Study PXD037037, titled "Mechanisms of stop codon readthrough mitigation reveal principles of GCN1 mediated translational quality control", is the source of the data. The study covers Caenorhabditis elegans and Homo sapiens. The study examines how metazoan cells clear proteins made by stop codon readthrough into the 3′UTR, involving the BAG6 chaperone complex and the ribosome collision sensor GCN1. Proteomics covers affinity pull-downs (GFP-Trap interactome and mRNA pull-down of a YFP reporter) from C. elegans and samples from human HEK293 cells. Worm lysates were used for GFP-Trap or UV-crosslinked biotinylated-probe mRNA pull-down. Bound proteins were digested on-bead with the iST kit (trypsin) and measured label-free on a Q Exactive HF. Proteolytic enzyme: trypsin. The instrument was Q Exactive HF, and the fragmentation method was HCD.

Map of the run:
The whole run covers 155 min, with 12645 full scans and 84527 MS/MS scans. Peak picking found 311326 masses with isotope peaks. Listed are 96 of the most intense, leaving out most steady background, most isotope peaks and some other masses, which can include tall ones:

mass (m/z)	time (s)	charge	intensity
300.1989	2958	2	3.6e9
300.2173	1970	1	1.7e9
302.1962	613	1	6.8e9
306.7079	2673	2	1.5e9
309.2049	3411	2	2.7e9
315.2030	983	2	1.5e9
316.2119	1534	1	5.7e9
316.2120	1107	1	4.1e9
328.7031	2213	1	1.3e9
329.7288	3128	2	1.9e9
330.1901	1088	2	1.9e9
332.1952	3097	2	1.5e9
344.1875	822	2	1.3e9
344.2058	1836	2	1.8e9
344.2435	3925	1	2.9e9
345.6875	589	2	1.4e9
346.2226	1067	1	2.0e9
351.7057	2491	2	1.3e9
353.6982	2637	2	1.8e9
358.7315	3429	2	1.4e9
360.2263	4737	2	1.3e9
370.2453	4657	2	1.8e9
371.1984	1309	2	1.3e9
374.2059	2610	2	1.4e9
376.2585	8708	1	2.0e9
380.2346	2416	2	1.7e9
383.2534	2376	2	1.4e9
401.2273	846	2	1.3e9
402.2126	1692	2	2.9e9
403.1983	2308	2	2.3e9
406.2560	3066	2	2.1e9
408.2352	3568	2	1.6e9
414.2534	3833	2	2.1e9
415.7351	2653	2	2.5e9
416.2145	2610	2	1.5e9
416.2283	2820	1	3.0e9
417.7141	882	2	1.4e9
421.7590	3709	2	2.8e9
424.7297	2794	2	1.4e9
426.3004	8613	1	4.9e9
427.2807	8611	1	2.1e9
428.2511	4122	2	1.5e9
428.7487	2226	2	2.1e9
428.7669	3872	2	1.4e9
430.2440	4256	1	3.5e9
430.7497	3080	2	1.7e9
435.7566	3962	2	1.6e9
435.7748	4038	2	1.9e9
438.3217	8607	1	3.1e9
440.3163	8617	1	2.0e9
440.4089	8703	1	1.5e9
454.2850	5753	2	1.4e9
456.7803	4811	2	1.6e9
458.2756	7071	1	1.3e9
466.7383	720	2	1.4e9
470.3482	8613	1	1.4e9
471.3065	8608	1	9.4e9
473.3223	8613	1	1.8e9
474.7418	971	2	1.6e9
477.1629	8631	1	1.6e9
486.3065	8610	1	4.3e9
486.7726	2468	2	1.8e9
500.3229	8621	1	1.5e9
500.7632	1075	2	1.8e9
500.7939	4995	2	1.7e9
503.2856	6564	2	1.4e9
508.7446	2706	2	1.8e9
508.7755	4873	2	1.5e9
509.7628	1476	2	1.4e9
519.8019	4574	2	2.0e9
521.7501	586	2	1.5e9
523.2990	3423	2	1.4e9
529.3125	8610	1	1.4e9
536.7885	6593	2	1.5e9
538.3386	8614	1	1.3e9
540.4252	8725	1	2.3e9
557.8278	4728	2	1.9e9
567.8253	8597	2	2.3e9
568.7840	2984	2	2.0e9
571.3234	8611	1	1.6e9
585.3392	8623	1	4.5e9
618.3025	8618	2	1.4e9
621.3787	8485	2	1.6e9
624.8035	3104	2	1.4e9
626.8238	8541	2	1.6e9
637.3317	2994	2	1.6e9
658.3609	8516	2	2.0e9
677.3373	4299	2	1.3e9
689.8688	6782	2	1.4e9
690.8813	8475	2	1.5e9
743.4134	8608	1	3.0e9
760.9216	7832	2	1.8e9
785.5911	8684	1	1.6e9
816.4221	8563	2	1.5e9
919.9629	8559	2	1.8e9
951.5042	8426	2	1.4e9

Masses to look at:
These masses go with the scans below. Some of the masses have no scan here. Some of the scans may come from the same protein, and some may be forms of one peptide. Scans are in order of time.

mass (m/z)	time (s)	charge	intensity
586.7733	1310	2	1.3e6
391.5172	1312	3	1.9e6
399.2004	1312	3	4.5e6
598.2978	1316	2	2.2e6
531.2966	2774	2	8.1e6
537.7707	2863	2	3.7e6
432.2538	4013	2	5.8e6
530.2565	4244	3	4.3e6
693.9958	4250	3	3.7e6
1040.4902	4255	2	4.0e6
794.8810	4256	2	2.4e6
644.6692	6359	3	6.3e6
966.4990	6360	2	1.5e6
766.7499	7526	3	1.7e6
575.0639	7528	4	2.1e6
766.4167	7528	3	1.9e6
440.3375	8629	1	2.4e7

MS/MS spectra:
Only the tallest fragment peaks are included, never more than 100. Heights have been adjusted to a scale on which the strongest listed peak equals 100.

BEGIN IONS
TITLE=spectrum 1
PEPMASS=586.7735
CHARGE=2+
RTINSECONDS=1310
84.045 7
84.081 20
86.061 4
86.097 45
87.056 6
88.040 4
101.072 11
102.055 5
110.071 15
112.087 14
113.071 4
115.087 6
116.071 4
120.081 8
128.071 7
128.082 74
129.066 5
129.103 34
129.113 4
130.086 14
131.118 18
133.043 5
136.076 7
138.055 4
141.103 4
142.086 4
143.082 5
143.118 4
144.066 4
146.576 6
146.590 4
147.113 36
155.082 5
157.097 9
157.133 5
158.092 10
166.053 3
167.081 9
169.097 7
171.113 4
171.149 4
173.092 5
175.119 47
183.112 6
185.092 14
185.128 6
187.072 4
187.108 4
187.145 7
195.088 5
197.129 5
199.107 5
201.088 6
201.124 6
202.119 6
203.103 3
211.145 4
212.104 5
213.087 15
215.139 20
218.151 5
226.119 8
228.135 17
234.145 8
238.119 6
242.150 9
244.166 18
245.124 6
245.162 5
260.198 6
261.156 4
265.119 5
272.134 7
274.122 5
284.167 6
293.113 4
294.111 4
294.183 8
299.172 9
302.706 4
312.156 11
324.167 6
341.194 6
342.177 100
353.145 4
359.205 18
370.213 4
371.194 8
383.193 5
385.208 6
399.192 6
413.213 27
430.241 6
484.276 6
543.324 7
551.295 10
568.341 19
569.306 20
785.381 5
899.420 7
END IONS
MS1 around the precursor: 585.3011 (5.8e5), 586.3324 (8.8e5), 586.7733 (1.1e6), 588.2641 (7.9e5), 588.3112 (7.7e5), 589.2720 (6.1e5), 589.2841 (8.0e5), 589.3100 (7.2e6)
Assigned peaks: y1 +K (147.11), y3 +GH (341.19), y5 +LD (569.31), y7 +TD (785.38), y8 +N (899.42), b2 +LC[+57.0215] (274.12), y1-H2O (129.10), y1-NH3 (130.09), y3-NH3 (324.17), y5-H2O (551.30), imm(K-NH3) (84.08), imm(L/I) (86.10), imm(N) (87.06), imm(D) (88.04), imm(H) (110.07), imm(C(cam)) (133.04)
Candidate: LC[+57.0215]NTDLDGHK - 98%
Protein: RRM domain-containing protein (rsp-8, Q9XTZ2)

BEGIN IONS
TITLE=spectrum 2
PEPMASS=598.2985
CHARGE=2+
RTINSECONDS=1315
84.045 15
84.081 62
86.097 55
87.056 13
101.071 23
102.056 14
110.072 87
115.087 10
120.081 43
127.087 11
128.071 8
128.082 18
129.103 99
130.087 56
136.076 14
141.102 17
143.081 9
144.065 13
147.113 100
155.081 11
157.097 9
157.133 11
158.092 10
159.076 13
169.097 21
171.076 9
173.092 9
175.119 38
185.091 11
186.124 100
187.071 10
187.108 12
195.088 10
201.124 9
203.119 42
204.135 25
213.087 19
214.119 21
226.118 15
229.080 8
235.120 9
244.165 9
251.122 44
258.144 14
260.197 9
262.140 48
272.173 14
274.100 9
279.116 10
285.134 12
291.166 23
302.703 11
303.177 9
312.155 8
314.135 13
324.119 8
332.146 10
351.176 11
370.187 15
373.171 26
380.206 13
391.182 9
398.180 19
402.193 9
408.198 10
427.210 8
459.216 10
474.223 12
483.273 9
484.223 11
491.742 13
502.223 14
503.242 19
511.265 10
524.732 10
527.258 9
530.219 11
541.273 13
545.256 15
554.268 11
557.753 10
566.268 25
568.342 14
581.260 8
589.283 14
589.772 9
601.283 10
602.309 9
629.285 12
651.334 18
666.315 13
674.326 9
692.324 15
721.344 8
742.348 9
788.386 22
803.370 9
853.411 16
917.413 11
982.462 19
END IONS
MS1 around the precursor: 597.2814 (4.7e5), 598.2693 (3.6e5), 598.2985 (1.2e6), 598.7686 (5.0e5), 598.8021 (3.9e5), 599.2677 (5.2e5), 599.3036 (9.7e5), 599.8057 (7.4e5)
Assigned peaks: y1 +K (147.11), y2 +D (262.14), y3 +E (391.18), y5 +FI (651.33), y6 +H (788.39), y8 +GH (982.46), y8++ (491.74), y9++ +V (541.27), b2 +NV (214.12), b4 +GH (408.20), b5 +H (545.26), b6 +F (692.32), y1-H2O (129.10), y1-NH3 (130.09), y3-H2O (373.17), b8-NH3++ (459.22), a1 (87.06), a2 (186.12), a4 (380.21), parent-H2O++ (589.28), internal GHH (332.15), internal HFIE (527.26), imm(E-H2O) (84.05), imm(K-NH3) (84.08), imm(L/I) (86.10), imm(E) (102.06), imm(H) (110.07), imm(F) (120.08)
Candidate: NVGHHFIEDK - 99%
Protein: PDZ and LIM domain protein Zasp (alp-1, G5EFL5)

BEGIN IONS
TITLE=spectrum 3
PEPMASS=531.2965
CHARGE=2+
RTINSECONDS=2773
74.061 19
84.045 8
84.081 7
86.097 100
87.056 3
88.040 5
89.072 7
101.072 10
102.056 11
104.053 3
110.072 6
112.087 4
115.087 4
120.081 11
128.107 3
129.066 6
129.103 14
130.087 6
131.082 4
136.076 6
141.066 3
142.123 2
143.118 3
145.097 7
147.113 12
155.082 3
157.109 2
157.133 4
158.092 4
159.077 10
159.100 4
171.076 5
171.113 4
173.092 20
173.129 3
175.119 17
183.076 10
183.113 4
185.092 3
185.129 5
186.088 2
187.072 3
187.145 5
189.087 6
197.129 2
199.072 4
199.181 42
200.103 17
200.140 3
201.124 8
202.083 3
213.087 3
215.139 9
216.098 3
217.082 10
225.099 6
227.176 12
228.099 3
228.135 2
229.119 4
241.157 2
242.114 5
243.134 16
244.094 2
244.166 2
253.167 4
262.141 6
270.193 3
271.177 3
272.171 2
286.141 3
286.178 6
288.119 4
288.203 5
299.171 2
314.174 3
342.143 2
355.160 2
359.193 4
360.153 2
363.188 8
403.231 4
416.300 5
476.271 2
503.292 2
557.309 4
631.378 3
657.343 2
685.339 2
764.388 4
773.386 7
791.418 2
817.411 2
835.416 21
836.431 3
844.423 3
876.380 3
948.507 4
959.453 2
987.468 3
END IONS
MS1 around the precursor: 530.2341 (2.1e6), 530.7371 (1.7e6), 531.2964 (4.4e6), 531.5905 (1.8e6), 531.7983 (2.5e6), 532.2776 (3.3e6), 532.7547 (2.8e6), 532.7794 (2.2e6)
Assigned peaks: y1 +K (147.11), y2 +D (262.14), y3 +T (363.19), y4 +L (476.27), y7 +SNS (764.39), y8 +A (835.42), y9 +I (948.51), b2 +II (227.18), y1-H2O (129.10), y1-NH3 (130.09), y8-H2O (817.41), a2 (199.18), internal ASNS (360.15), imm(T) (74.06), imm(K-NH3) (84.08), imm(L/I) (86.10), imm(N) (87.06), imm(D) (88.04)
Candidate: IIASNSLTDK - 99%
Protein: Lon protease homolog 2, peroxisomal (lonp-2, Q9XW87)

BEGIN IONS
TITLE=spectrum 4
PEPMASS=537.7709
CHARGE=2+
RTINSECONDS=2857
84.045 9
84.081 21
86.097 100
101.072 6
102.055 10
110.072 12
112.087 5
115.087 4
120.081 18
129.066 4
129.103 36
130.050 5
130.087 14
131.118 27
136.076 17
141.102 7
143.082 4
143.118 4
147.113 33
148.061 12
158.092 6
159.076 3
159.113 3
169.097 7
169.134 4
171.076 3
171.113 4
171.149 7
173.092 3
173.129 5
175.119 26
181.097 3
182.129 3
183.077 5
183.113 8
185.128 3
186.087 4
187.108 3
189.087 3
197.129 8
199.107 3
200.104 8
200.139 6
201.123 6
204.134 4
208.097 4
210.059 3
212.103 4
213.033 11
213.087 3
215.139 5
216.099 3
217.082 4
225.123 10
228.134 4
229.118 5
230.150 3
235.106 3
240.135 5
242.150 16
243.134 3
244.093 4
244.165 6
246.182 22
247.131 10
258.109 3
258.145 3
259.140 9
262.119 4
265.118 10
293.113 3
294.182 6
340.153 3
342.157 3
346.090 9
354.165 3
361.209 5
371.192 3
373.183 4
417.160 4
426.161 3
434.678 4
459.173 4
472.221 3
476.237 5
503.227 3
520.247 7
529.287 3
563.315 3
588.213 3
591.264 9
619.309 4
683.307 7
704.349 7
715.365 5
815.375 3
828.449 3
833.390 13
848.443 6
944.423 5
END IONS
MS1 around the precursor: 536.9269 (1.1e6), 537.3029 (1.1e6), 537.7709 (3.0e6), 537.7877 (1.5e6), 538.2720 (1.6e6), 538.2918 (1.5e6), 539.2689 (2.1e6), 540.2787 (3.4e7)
Assigned peaks: y1 +K (147.11), y2 +V (246.18), y3 +D (361.21), y4 +D (476.24), y5 +D (591.26), y6 +I (704.35), y7 +E (833.39), b2 +LQ (242.15), b3 +E (371.19), y1-H2O (129.10), y1-NH3 (130.09), y7-H2O (815.38), y8-NH3 (944.42), y8-H2O++ (472.22), b2-NH3 (225.12), b3-NH3 (354.17), internal DDD (346.09), internal IDDD (459.17), imm(E-H2O) (84.05), imm(K-NH3) (84.08), imm(L/I) (86.10), imm(Q) (101.07), imm(E) (102.06)
Candidate: LQEIDDDVK - 99%
Protein: MADF domain-containing protein (C38C3.3, A5A8Q7)

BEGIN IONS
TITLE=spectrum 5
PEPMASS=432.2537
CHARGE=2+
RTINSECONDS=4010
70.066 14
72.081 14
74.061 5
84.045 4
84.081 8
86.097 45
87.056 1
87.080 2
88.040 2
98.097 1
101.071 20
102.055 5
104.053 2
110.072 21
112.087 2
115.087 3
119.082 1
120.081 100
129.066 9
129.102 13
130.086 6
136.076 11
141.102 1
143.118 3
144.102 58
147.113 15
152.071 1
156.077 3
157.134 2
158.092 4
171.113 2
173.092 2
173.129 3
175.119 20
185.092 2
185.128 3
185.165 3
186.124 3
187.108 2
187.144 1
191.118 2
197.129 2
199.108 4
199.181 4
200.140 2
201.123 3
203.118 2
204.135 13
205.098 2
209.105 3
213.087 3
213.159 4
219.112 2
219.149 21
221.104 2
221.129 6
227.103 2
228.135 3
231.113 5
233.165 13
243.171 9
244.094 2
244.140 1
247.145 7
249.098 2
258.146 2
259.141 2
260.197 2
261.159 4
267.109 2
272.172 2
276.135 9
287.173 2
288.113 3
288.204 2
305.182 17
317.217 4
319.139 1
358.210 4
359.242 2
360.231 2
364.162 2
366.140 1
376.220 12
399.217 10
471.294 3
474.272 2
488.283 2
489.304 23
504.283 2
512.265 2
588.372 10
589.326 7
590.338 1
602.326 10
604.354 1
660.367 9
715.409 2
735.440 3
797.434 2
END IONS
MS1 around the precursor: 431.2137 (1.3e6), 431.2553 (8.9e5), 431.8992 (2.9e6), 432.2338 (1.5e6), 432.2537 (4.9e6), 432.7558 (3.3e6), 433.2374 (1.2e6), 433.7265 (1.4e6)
Assigned peaks: y1 +K (147.11), y2 +G (204.14), y3 +T (305.18), y4 +A (376.22), y5 +L (489.30), y6 +V (588.37), y7 +F (735.44), b2 +GA (129.07), b3 +F (276.14), b5 +VL (488.28), b7 +AT (660.37), y1-H2O (129.10), y1-NH3 (130.09), y2-H2O (186.12), y2-NH3 (187.11), y3-H2O (287.17), y4-H2O (358.21), y5-H2O (471.29), a2 (101.07), internal LA-CO (157.13), internal AT (173.09), internal LA (185.13), internal VL-CO (185.17), internal AF-CO (191.12), internal VL (213.16), internal AF (219.11), internal FV-CO (219.15), internal FV (247.15), internal FVL (360.23), imm(V) (72.08), imm(T) (74.06), imm(K-NH3) (84.08), imm(L/I) (86.10), imm(F) (120.08)
Candidate: GAFVLATGK - 99%
Protein: PDZ and LIM domain protein Zasp (alp-1, G5EFL5)

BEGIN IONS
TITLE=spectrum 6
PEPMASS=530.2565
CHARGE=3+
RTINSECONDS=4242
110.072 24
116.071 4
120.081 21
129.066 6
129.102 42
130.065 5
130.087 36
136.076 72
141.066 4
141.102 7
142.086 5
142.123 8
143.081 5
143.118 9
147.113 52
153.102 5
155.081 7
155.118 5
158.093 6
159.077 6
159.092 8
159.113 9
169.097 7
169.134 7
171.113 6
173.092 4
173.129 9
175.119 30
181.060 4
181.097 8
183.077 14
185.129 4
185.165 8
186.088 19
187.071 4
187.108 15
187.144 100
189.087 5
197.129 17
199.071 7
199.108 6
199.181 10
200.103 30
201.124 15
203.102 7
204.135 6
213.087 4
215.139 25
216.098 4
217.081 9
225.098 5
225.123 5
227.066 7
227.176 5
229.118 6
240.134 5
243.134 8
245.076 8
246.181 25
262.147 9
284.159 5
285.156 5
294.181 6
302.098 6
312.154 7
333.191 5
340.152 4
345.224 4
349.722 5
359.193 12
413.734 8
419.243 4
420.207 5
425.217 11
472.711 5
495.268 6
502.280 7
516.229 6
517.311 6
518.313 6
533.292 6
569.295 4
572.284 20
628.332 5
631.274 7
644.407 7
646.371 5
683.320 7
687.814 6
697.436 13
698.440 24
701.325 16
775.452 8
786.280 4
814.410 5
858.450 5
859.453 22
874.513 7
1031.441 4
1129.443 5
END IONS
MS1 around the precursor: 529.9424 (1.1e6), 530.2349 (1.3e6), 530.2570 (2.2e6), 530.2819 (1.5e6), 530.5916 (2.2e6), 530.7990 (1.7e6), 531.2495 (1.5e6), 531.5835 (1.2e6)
Assigned peaks: y1 +K (147.11), y2 +V (246.18), y8++ (472.71), y9 +S (1031.44), y9++ (516.23), y11++ +TE (631.27), y12++ +L (687.81), b2 +TI (215.14), y1-H2O (129.10), y1-NH3 (130.09), b2-H2O (197.13), a2 (187.14), imm(H) (110.07)
Candidate: TILTESHEAMDDVK - 90%
Protein: Lon protease homolog 2, peroxisomal (lonp-2, Q9XW87)

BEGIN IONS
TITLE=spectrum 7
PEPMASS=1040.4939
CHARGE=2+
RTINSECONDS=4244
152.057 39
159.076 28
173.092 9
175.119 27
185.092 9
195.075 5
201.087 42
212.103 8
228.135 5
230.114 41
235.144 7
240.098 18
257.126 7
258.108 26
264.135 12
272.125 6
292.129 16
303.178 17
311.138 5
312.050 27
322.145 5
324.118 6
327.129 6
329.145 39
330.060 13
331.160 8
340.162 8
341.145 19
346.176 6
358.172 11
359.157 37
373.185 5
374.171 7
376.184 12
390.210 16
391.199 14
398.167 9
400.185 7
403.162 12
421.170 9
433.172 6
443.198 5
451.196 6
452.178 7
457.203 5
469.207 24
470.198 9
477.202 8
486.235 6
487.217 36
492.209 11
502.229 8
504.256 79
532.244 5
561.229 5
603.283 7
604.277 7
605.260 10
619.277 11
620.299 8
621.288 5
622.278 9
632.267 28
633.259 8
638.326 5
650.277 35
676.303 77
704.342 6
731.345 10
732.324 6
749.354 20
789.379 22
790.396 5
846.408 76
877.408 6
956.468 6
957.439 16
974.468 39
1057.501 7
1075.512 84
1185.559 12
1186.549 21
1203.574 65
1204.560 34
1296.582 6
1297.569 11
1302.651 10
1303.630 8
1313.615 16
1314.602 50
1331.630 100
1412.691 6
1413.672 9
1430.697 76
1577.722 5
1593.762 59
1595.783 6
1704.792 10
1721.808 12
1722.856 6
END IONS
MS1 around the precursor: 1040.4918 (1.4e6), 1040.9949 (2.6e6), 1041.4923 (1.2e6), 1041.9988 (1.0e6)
Assigned peaks: y1 +R (175.12), y3 +GA (303.18), y4 +S (390.21), y5 +N (504.26), y6 +D (619.28), y7 +G (676.30), y8 +L (789.38), y9 +G (846.41), y10 +Q (974.47), y11 +T (1075.51), y12 +Q (1203.57), y13 +Q (1331.63), y14 +V (1430.70), y15 +Y (1593.76), y16 +Q (1721.81), b2 +SA (159.08), b3 +A (230.11), b4 +E (359.16), b5 +Q (487.22), b6 +Y (650.28), b7 +V (749.35), b8 +Q (877.41), y4-NH3 (373.19), y10-NH3 (957.44), y11-H2O (1057.50), y12-H2O (1185.56), y12-NH3 (1186.55), y13-H2O (1313.62), y13-NH3 (1314.60), y14-H2O (1412.69), y14-NH3 (1413.67), y16-NH3 (1704.79), b3-H2O (212.10), b4-H2O (341.15), b5-H2O (469.21), b6-H2O (632.27), b6-NH3 (633.26), b7-H2O (731.35), b7-NH3 (732.32), a4 (331.16), internal AE-CO (173.09), internal AE (201.09), internal VQ (228.14), internal EQ-H2O (240.10), internal QQ (257.13), internal EQ (258.11), internal QY-CO (264.14), internal AAE (272.13), internal QY (292.13), internal AEQ-H2O (311.14), internal AEQ (329.15), internal QQT-H2O (340.16), internal QQT (358.17), internal QYV (391.20), internal AAEQ (400.19), internal EQY-H2O (403.16), internal EQY (421.17), internal QQTQ (486.24), internal AEQY (492.21)
Candidate: SAAEQYVQQTQGLGDNSGAR - 99%
Protein: PDZ and LIM domain protein Zasp (alp-1, G5EFL5)

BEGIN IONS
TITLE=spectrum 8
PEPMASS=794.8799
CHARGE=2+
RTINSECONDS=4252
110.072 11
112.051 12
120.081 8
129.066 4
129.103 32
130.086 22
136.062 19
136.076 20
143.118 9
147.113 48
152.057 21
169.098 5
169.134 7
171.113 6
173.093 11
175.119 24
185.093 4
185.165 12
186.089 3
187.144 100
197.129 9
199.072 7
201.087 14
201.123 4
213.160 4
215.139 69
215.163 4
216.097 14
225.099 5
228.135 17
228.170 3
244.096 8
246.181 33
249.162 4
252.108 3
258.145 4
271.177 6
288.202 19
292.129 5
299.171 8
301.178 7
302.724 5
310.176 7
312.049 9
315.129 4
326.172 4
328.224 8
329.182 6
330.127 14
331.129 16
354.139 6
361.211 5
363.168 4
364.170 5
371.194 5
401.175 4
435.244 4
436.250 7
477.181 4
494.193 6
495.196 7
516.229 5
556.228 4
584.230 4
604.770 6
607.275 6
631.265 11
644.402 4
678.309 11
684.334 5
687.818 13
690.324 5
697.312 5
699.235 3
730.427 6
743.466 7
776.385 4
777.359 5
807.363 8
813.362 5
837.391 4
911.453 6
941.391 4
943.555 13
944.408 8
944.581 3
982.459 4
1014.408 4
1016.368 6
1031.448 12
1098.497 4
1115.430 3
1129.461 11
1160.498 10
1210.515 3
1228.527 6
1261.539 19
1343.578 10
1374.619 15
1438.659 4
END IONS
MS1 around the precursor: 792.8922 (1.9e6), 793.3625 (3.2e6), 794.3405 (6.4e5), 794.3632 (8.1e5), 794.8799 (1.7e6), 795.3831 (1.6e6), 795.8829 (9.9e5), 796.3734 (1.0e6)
Same neutral mass as scan 6, in a different charge state and at about the same time. Recurring here: scan 6's b2, y1, y2, y9, y9++, y11++ and y12++.
Assigned peaks: y1 +K (147.11), y2 +V (246.18), y3 +D (361.21), y5 +MD (607.28), y6 +A (678.31), y7 +E (807.36), y8 +H (944.41), y9 +S (1031.45), y9++ (516.23), y10 +E (1160.50), y11 +T (1261.54), y11++ (631.27), y12 +L (1374.62), y12++ (687.82), b2 +TI (215.14), b3 +L (328.22), b8 (911.45), b12 (1343.58), y1-H2O (129.10), y1-NH3 (130.09), y2-H2O (228.17), y9-NH3 (1014.41), b2-H2O (197.13), a2 (187.14), internal EA-CO (173.09), internal EA (201.09), internal SH (225.10), internal DDV (330.13), internal ESH (354.14), imm(H) (110.07)
Candidate: TILTESHEAMDDVK - 99%
Protein: Lon protease homolog 2, peroxisomal (lonp-2, Q9XW87)

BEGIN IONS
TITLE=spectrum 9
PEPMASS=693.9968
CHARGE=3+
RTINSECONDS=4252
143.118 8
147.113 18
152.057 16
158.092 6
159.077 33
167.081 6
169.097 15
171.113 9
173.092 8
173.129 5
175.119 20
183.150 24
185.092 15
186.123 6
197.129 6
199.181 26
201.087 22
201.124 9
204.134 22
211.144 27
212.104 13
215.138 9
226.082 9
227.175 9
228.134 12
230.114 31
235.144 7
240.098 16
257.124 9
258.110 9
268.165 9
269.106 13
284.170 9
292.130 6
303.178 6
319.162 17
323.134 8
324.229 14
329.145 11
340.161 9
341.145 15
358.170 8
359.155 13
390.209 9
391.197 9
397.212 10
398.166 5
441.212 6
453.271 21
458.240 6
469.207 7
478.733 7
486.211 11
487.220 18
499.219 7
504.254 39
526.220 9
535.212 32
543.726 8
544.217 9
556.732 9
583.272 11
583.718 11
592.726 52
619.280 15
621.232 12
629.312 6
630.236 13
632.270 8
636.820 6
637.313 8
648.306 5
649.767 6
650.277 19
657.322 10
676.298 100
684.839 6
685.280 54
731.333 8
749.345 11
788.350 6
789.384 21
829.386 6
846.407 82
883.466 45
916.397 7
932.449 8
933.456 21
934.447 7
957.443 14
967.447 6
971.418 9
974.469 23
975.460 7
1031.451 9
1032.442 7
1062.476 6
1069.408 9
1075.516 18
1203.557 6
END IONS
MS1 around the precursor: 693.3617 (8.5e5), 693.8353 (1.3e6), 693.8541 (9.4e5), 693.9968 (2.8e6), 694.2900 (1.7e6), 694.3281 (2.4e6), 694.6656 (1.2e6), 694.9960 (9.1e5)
The same neutral mass as scan 7, in a different charge state and at about the same time. The peaks in common include that scan's y5, y6, y7, y8, y9, y10, y11 and y12.
Assigned peaks: y1 +R (175.12), y3 +GA (303.18), y4 +S (390.21), y5 +N (504.25), y6 +D (619.28), y7 +G (676.30), y8 +L (789.38), y9 +G (846.41), y10 +Q (974.47), y11 +T (1075.52), y12 +Q (1203.56), b2 +SA (159.08), b3 +A (230.11), b4 +E (359.16), b5 +Q (487.22), b6 +Y (650.28), b7 +V (749.35), y1-NH3 (158.09), y9-NH3 (829.39), y10-NH3 (957.44), y10-H2O++ (478.73), y13-H2O++ (657.32), b3-H2O (212.10), b4-H2O (341.15), b5-H2O (469.21), b6-H2O (632.27), b7-H2O (731.33), internal GLG (228.13), internal AEQ (329.15), internal QQT-H2O (340.16), internal QQT (358.17), internal QYV (391.20)
Candidate: SAAEQYVQQTQGLGDNSGAR - 99%
Protein: PDZ and LIM domain protein Zasp (alp-1, G5EFL5)

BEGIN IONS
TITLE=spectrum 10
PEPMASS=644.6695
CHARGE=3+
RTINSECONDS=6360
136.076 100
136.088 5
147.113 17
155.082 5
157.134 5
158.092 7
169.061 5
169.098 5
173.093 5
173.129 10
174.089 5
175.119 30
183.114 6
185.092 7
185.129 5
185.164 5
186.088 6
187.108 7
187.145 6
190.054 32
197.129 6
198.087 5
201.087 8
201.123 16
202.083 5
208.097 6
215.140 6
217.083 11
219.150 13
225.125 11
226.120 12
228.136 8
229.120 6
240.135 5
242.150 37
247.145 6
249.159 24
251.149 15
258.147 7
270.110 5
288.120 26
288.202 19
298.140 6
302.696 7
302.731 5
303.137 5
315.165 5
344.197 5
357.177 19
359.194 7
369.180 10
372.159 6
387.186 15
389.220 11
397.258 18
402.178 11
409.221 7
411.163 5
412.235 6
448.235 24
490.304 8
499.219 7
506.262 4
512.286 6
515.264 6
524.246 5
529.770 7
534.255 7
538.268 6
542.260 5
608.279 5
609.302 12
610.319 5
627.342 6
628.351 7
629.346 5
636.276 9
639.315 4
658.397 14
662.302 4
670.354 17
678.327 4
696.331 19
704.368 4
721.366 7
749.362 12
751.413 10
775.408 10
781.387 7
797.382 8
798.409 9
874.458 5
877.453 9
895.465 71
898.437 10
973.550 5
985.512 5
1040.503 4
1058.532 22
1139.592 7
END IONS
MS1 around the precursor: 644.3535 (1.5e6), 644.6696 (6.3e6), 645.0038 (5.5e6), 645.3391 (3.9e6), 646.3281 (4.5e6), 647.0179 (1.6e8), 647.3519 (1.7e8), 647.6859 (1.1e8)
Assigned peaks: y1 +K (147.11), y3 +HL (397.26), y4 +D (512.29), y6 +SA (670.35), y7 +Q (798.41), y8 +P (895.47), y8++ (448.24), y9 +Y (1058.53), y9++ (529.77), y14+++ (515.26), b2 +LQ (242.15), b3 +F (389.22), b6 +VSE (704.37), b7 +A (775.41), b8 +V (874.46), y7-NH3 (781.39), y8-H2O (877.45), y9-H2O (1040.50), y10-H2O (1139.59), b2-NH3 (225.13), internal SEA-H2O (270.11), internal SEA (288.12), internal VSEA (387.19), internal SADH (411.16), internal PQSAD (499.22), internal PQSADH (636.28), imm(Y) (136.08)
Candidate: LQFVSEAVYPQSADHLK - 99%
Protein: MADF domain-containing protein (C38C3.3, A5A8Q7)

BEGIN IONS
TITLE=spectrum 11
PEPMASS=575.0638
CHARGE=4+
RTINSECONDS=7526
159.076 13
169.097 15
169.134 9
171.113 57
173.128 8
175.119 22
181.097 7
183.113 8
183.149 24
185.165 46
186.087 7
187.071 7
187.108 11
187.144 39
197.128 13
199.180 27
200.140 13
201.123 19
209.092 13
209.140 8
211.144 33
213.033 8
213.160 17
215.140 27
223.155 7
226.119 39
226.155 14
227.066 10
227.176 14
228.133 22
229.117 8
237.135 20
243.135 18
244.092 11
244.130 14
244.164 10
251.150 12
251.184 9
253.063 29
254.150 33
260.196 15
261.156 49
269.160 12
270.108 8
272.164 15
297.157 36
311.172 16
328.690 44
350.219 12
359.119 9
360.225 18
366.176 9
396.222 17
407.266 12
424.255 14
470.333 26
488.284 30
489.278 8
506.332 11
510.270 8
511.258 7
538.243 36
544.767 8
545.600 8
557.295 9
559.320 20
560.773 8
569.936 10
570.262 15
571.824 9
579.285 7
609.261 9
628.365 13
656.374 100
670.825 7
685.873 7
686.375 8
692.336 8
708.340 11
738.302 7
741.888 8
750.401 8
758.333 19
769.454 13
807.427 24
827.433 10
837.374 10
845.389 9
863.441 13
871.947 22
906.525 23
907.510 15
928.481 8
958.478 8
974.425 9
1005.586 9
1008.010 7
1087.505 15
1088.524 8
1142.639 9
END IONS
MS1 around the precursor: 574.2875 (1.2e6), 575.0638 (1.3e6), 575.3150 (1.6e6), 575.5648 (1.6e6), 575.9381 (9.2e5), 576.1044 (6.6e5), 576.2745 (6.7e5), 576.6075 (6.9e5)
Assigned peaks: y2 +NK (261.16), y3 +V (360.23), y5 +GA (488.28), y6 +A (559.32), y7 +P (656.37), y7++ (328.69), y8 +L (769.45), y9 +H (906.53), y10 +V (1005.59), y11 +H (1142.64), y11++ (571.82), y12++ +I (628.37), y13++ +D (685.87), y15++ +DQ (807.43), y16++ +E (871.95), y17++ +L (928.48), b2 +LG (171.11), b14+++ (510.27), y2-NH3 (244.13), y16-NH3++ (863.44), b5-H2O (424.26), internal PAG (226.12), internal GLG (228.13), internal PAGA (297.16), internal IHV (350.22), internal DQD (359.12), internal DIH (366.18), internal PAGAV (396.22), y13++ M+1 (686.38)
Candidate: LGLGTLEDQDIHVHLPAGAVNK - 99%
Protein: Lon protease homolog 2, peroxisomal (lonp-2, Q9XW87)

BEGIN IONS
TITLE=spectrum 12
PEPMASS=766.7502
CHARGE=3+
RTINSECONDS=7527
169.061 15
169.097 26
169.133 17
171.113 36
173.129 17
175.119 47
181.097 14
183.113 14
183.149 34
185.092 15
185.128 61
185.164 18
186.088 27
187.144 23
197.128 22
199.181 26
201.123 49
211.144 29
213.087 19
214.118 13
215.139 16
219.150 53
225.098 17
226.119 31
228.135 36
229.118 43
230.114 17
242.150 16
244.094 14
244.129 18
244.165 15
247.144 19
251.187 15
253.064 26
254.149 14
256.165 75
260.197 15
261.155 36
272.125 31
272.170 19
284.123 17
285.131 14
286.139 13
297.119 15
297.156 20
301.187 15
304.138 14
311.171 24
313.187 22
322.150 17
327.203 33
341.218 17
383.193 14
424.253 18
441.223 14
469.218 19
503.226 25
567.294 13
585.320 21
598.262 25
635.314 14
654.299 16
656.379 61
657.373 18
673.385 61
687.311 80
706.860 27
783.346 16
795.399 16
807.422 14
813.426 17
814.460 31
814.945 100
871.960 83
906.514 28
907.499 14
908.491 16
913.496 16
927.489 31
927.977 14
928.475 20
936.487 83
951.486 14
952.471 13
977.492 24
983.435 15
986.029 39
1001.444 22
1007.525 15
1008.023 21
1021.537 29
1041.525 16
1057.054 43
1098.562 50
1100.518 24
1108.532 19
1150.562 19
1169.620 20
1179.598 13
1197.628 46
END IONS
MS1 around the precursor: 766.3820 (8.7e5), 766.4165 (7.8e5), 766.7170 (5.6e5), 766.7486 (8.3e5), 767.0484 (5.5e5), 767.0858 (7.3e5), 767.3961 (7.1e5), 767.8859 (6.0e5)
Assigned peaks: y2 +NK (261.16), y7 (656.38), y9 +HL (906.51), y15++ (807.42), y16++ +E (871.96), y17++ +L (928.48), y19++ +GT (1007.53), b2 +LG (171.11), b4 +LG (341.22), b9 (927.49), y2-NH3 (244.13), b5-H2O (424.25), y19++ M+1 (1008.02)
Candidate: LGLGTLEDQDIHVHLPAGAVNK isolated at M+1 - 90%
Protein: Lon protease homolog 2, peroxisomal (lonp-2, Q9XW87)

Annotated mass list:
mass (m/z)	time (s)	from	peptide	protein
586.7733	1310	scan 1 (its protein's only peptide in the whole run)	LC[+57.0215]NTDLDGHK	rsp-8 (rests on one peptide)
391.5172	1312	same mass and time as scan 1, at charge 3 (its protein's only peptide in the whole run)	LC[+57.0215]NTDLDGHK	rsp-8 (rests on one peptide)
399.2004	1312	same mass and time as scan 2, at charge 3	NVGHHFIEDK	alp-1
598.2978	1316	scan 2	NVGHHFIEDK	alp-1
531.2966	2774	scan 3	IIASNSLTDK	lonp-2
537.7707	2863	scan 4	LQEIDDDVK	C38C3.3
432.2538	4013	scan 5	GAFVLATGK	alp-1
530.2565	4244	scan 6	TILTESHEAMDDVK	lonp-2
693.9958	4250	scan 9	SAAEQYVQQTQGLGDNSGAR	alp-1
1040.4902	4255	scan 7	SAAEQYVQQTQGLGDNSGAR	alp-1
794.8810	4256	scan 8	TILTESHEAMDDVK	lonp-2
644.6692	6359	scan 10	LQFVSEAVYPQSADHLK	C38C3.3
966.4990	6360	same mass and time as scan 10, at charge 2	LQFVSEAVYPQSADHLK	C38C3.3
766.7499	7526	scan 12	LGLGTLEDQDIHVHLPAGAVNK isolated at M+1	lonp-2
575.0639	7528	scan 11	LGLGTLEDQDIHVHLPAGAVNK	lonp-2
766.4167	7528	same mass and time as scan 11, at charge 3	LGLGTLEDQDIHVHLPAGAVNK	lonp-2
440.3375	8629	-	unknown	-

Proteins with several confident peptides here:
- Scans 2, 5, 7 and 9: 3 peptides of PDZ and LIM domain protein Zasp (alp-1, G5EFL5). These scans cover residues 154-173, 255-264 and 1260-1268 of its 1424 residues.
- Scans 3, 6, 8, 11 and 12: 3 peptides of Lon protease homolog 2, peroxisomal (lonp-2, Q9XW87). These scans cover residues 132-141, 298-311 and 647-668 of its 773 residues.
- Scans 4 and 10: 2 peptides of MADF domain-containing protein (C38C3.3, A5A8Q7). These scans cover residues 247-263 and 265-273 of its 304 residues.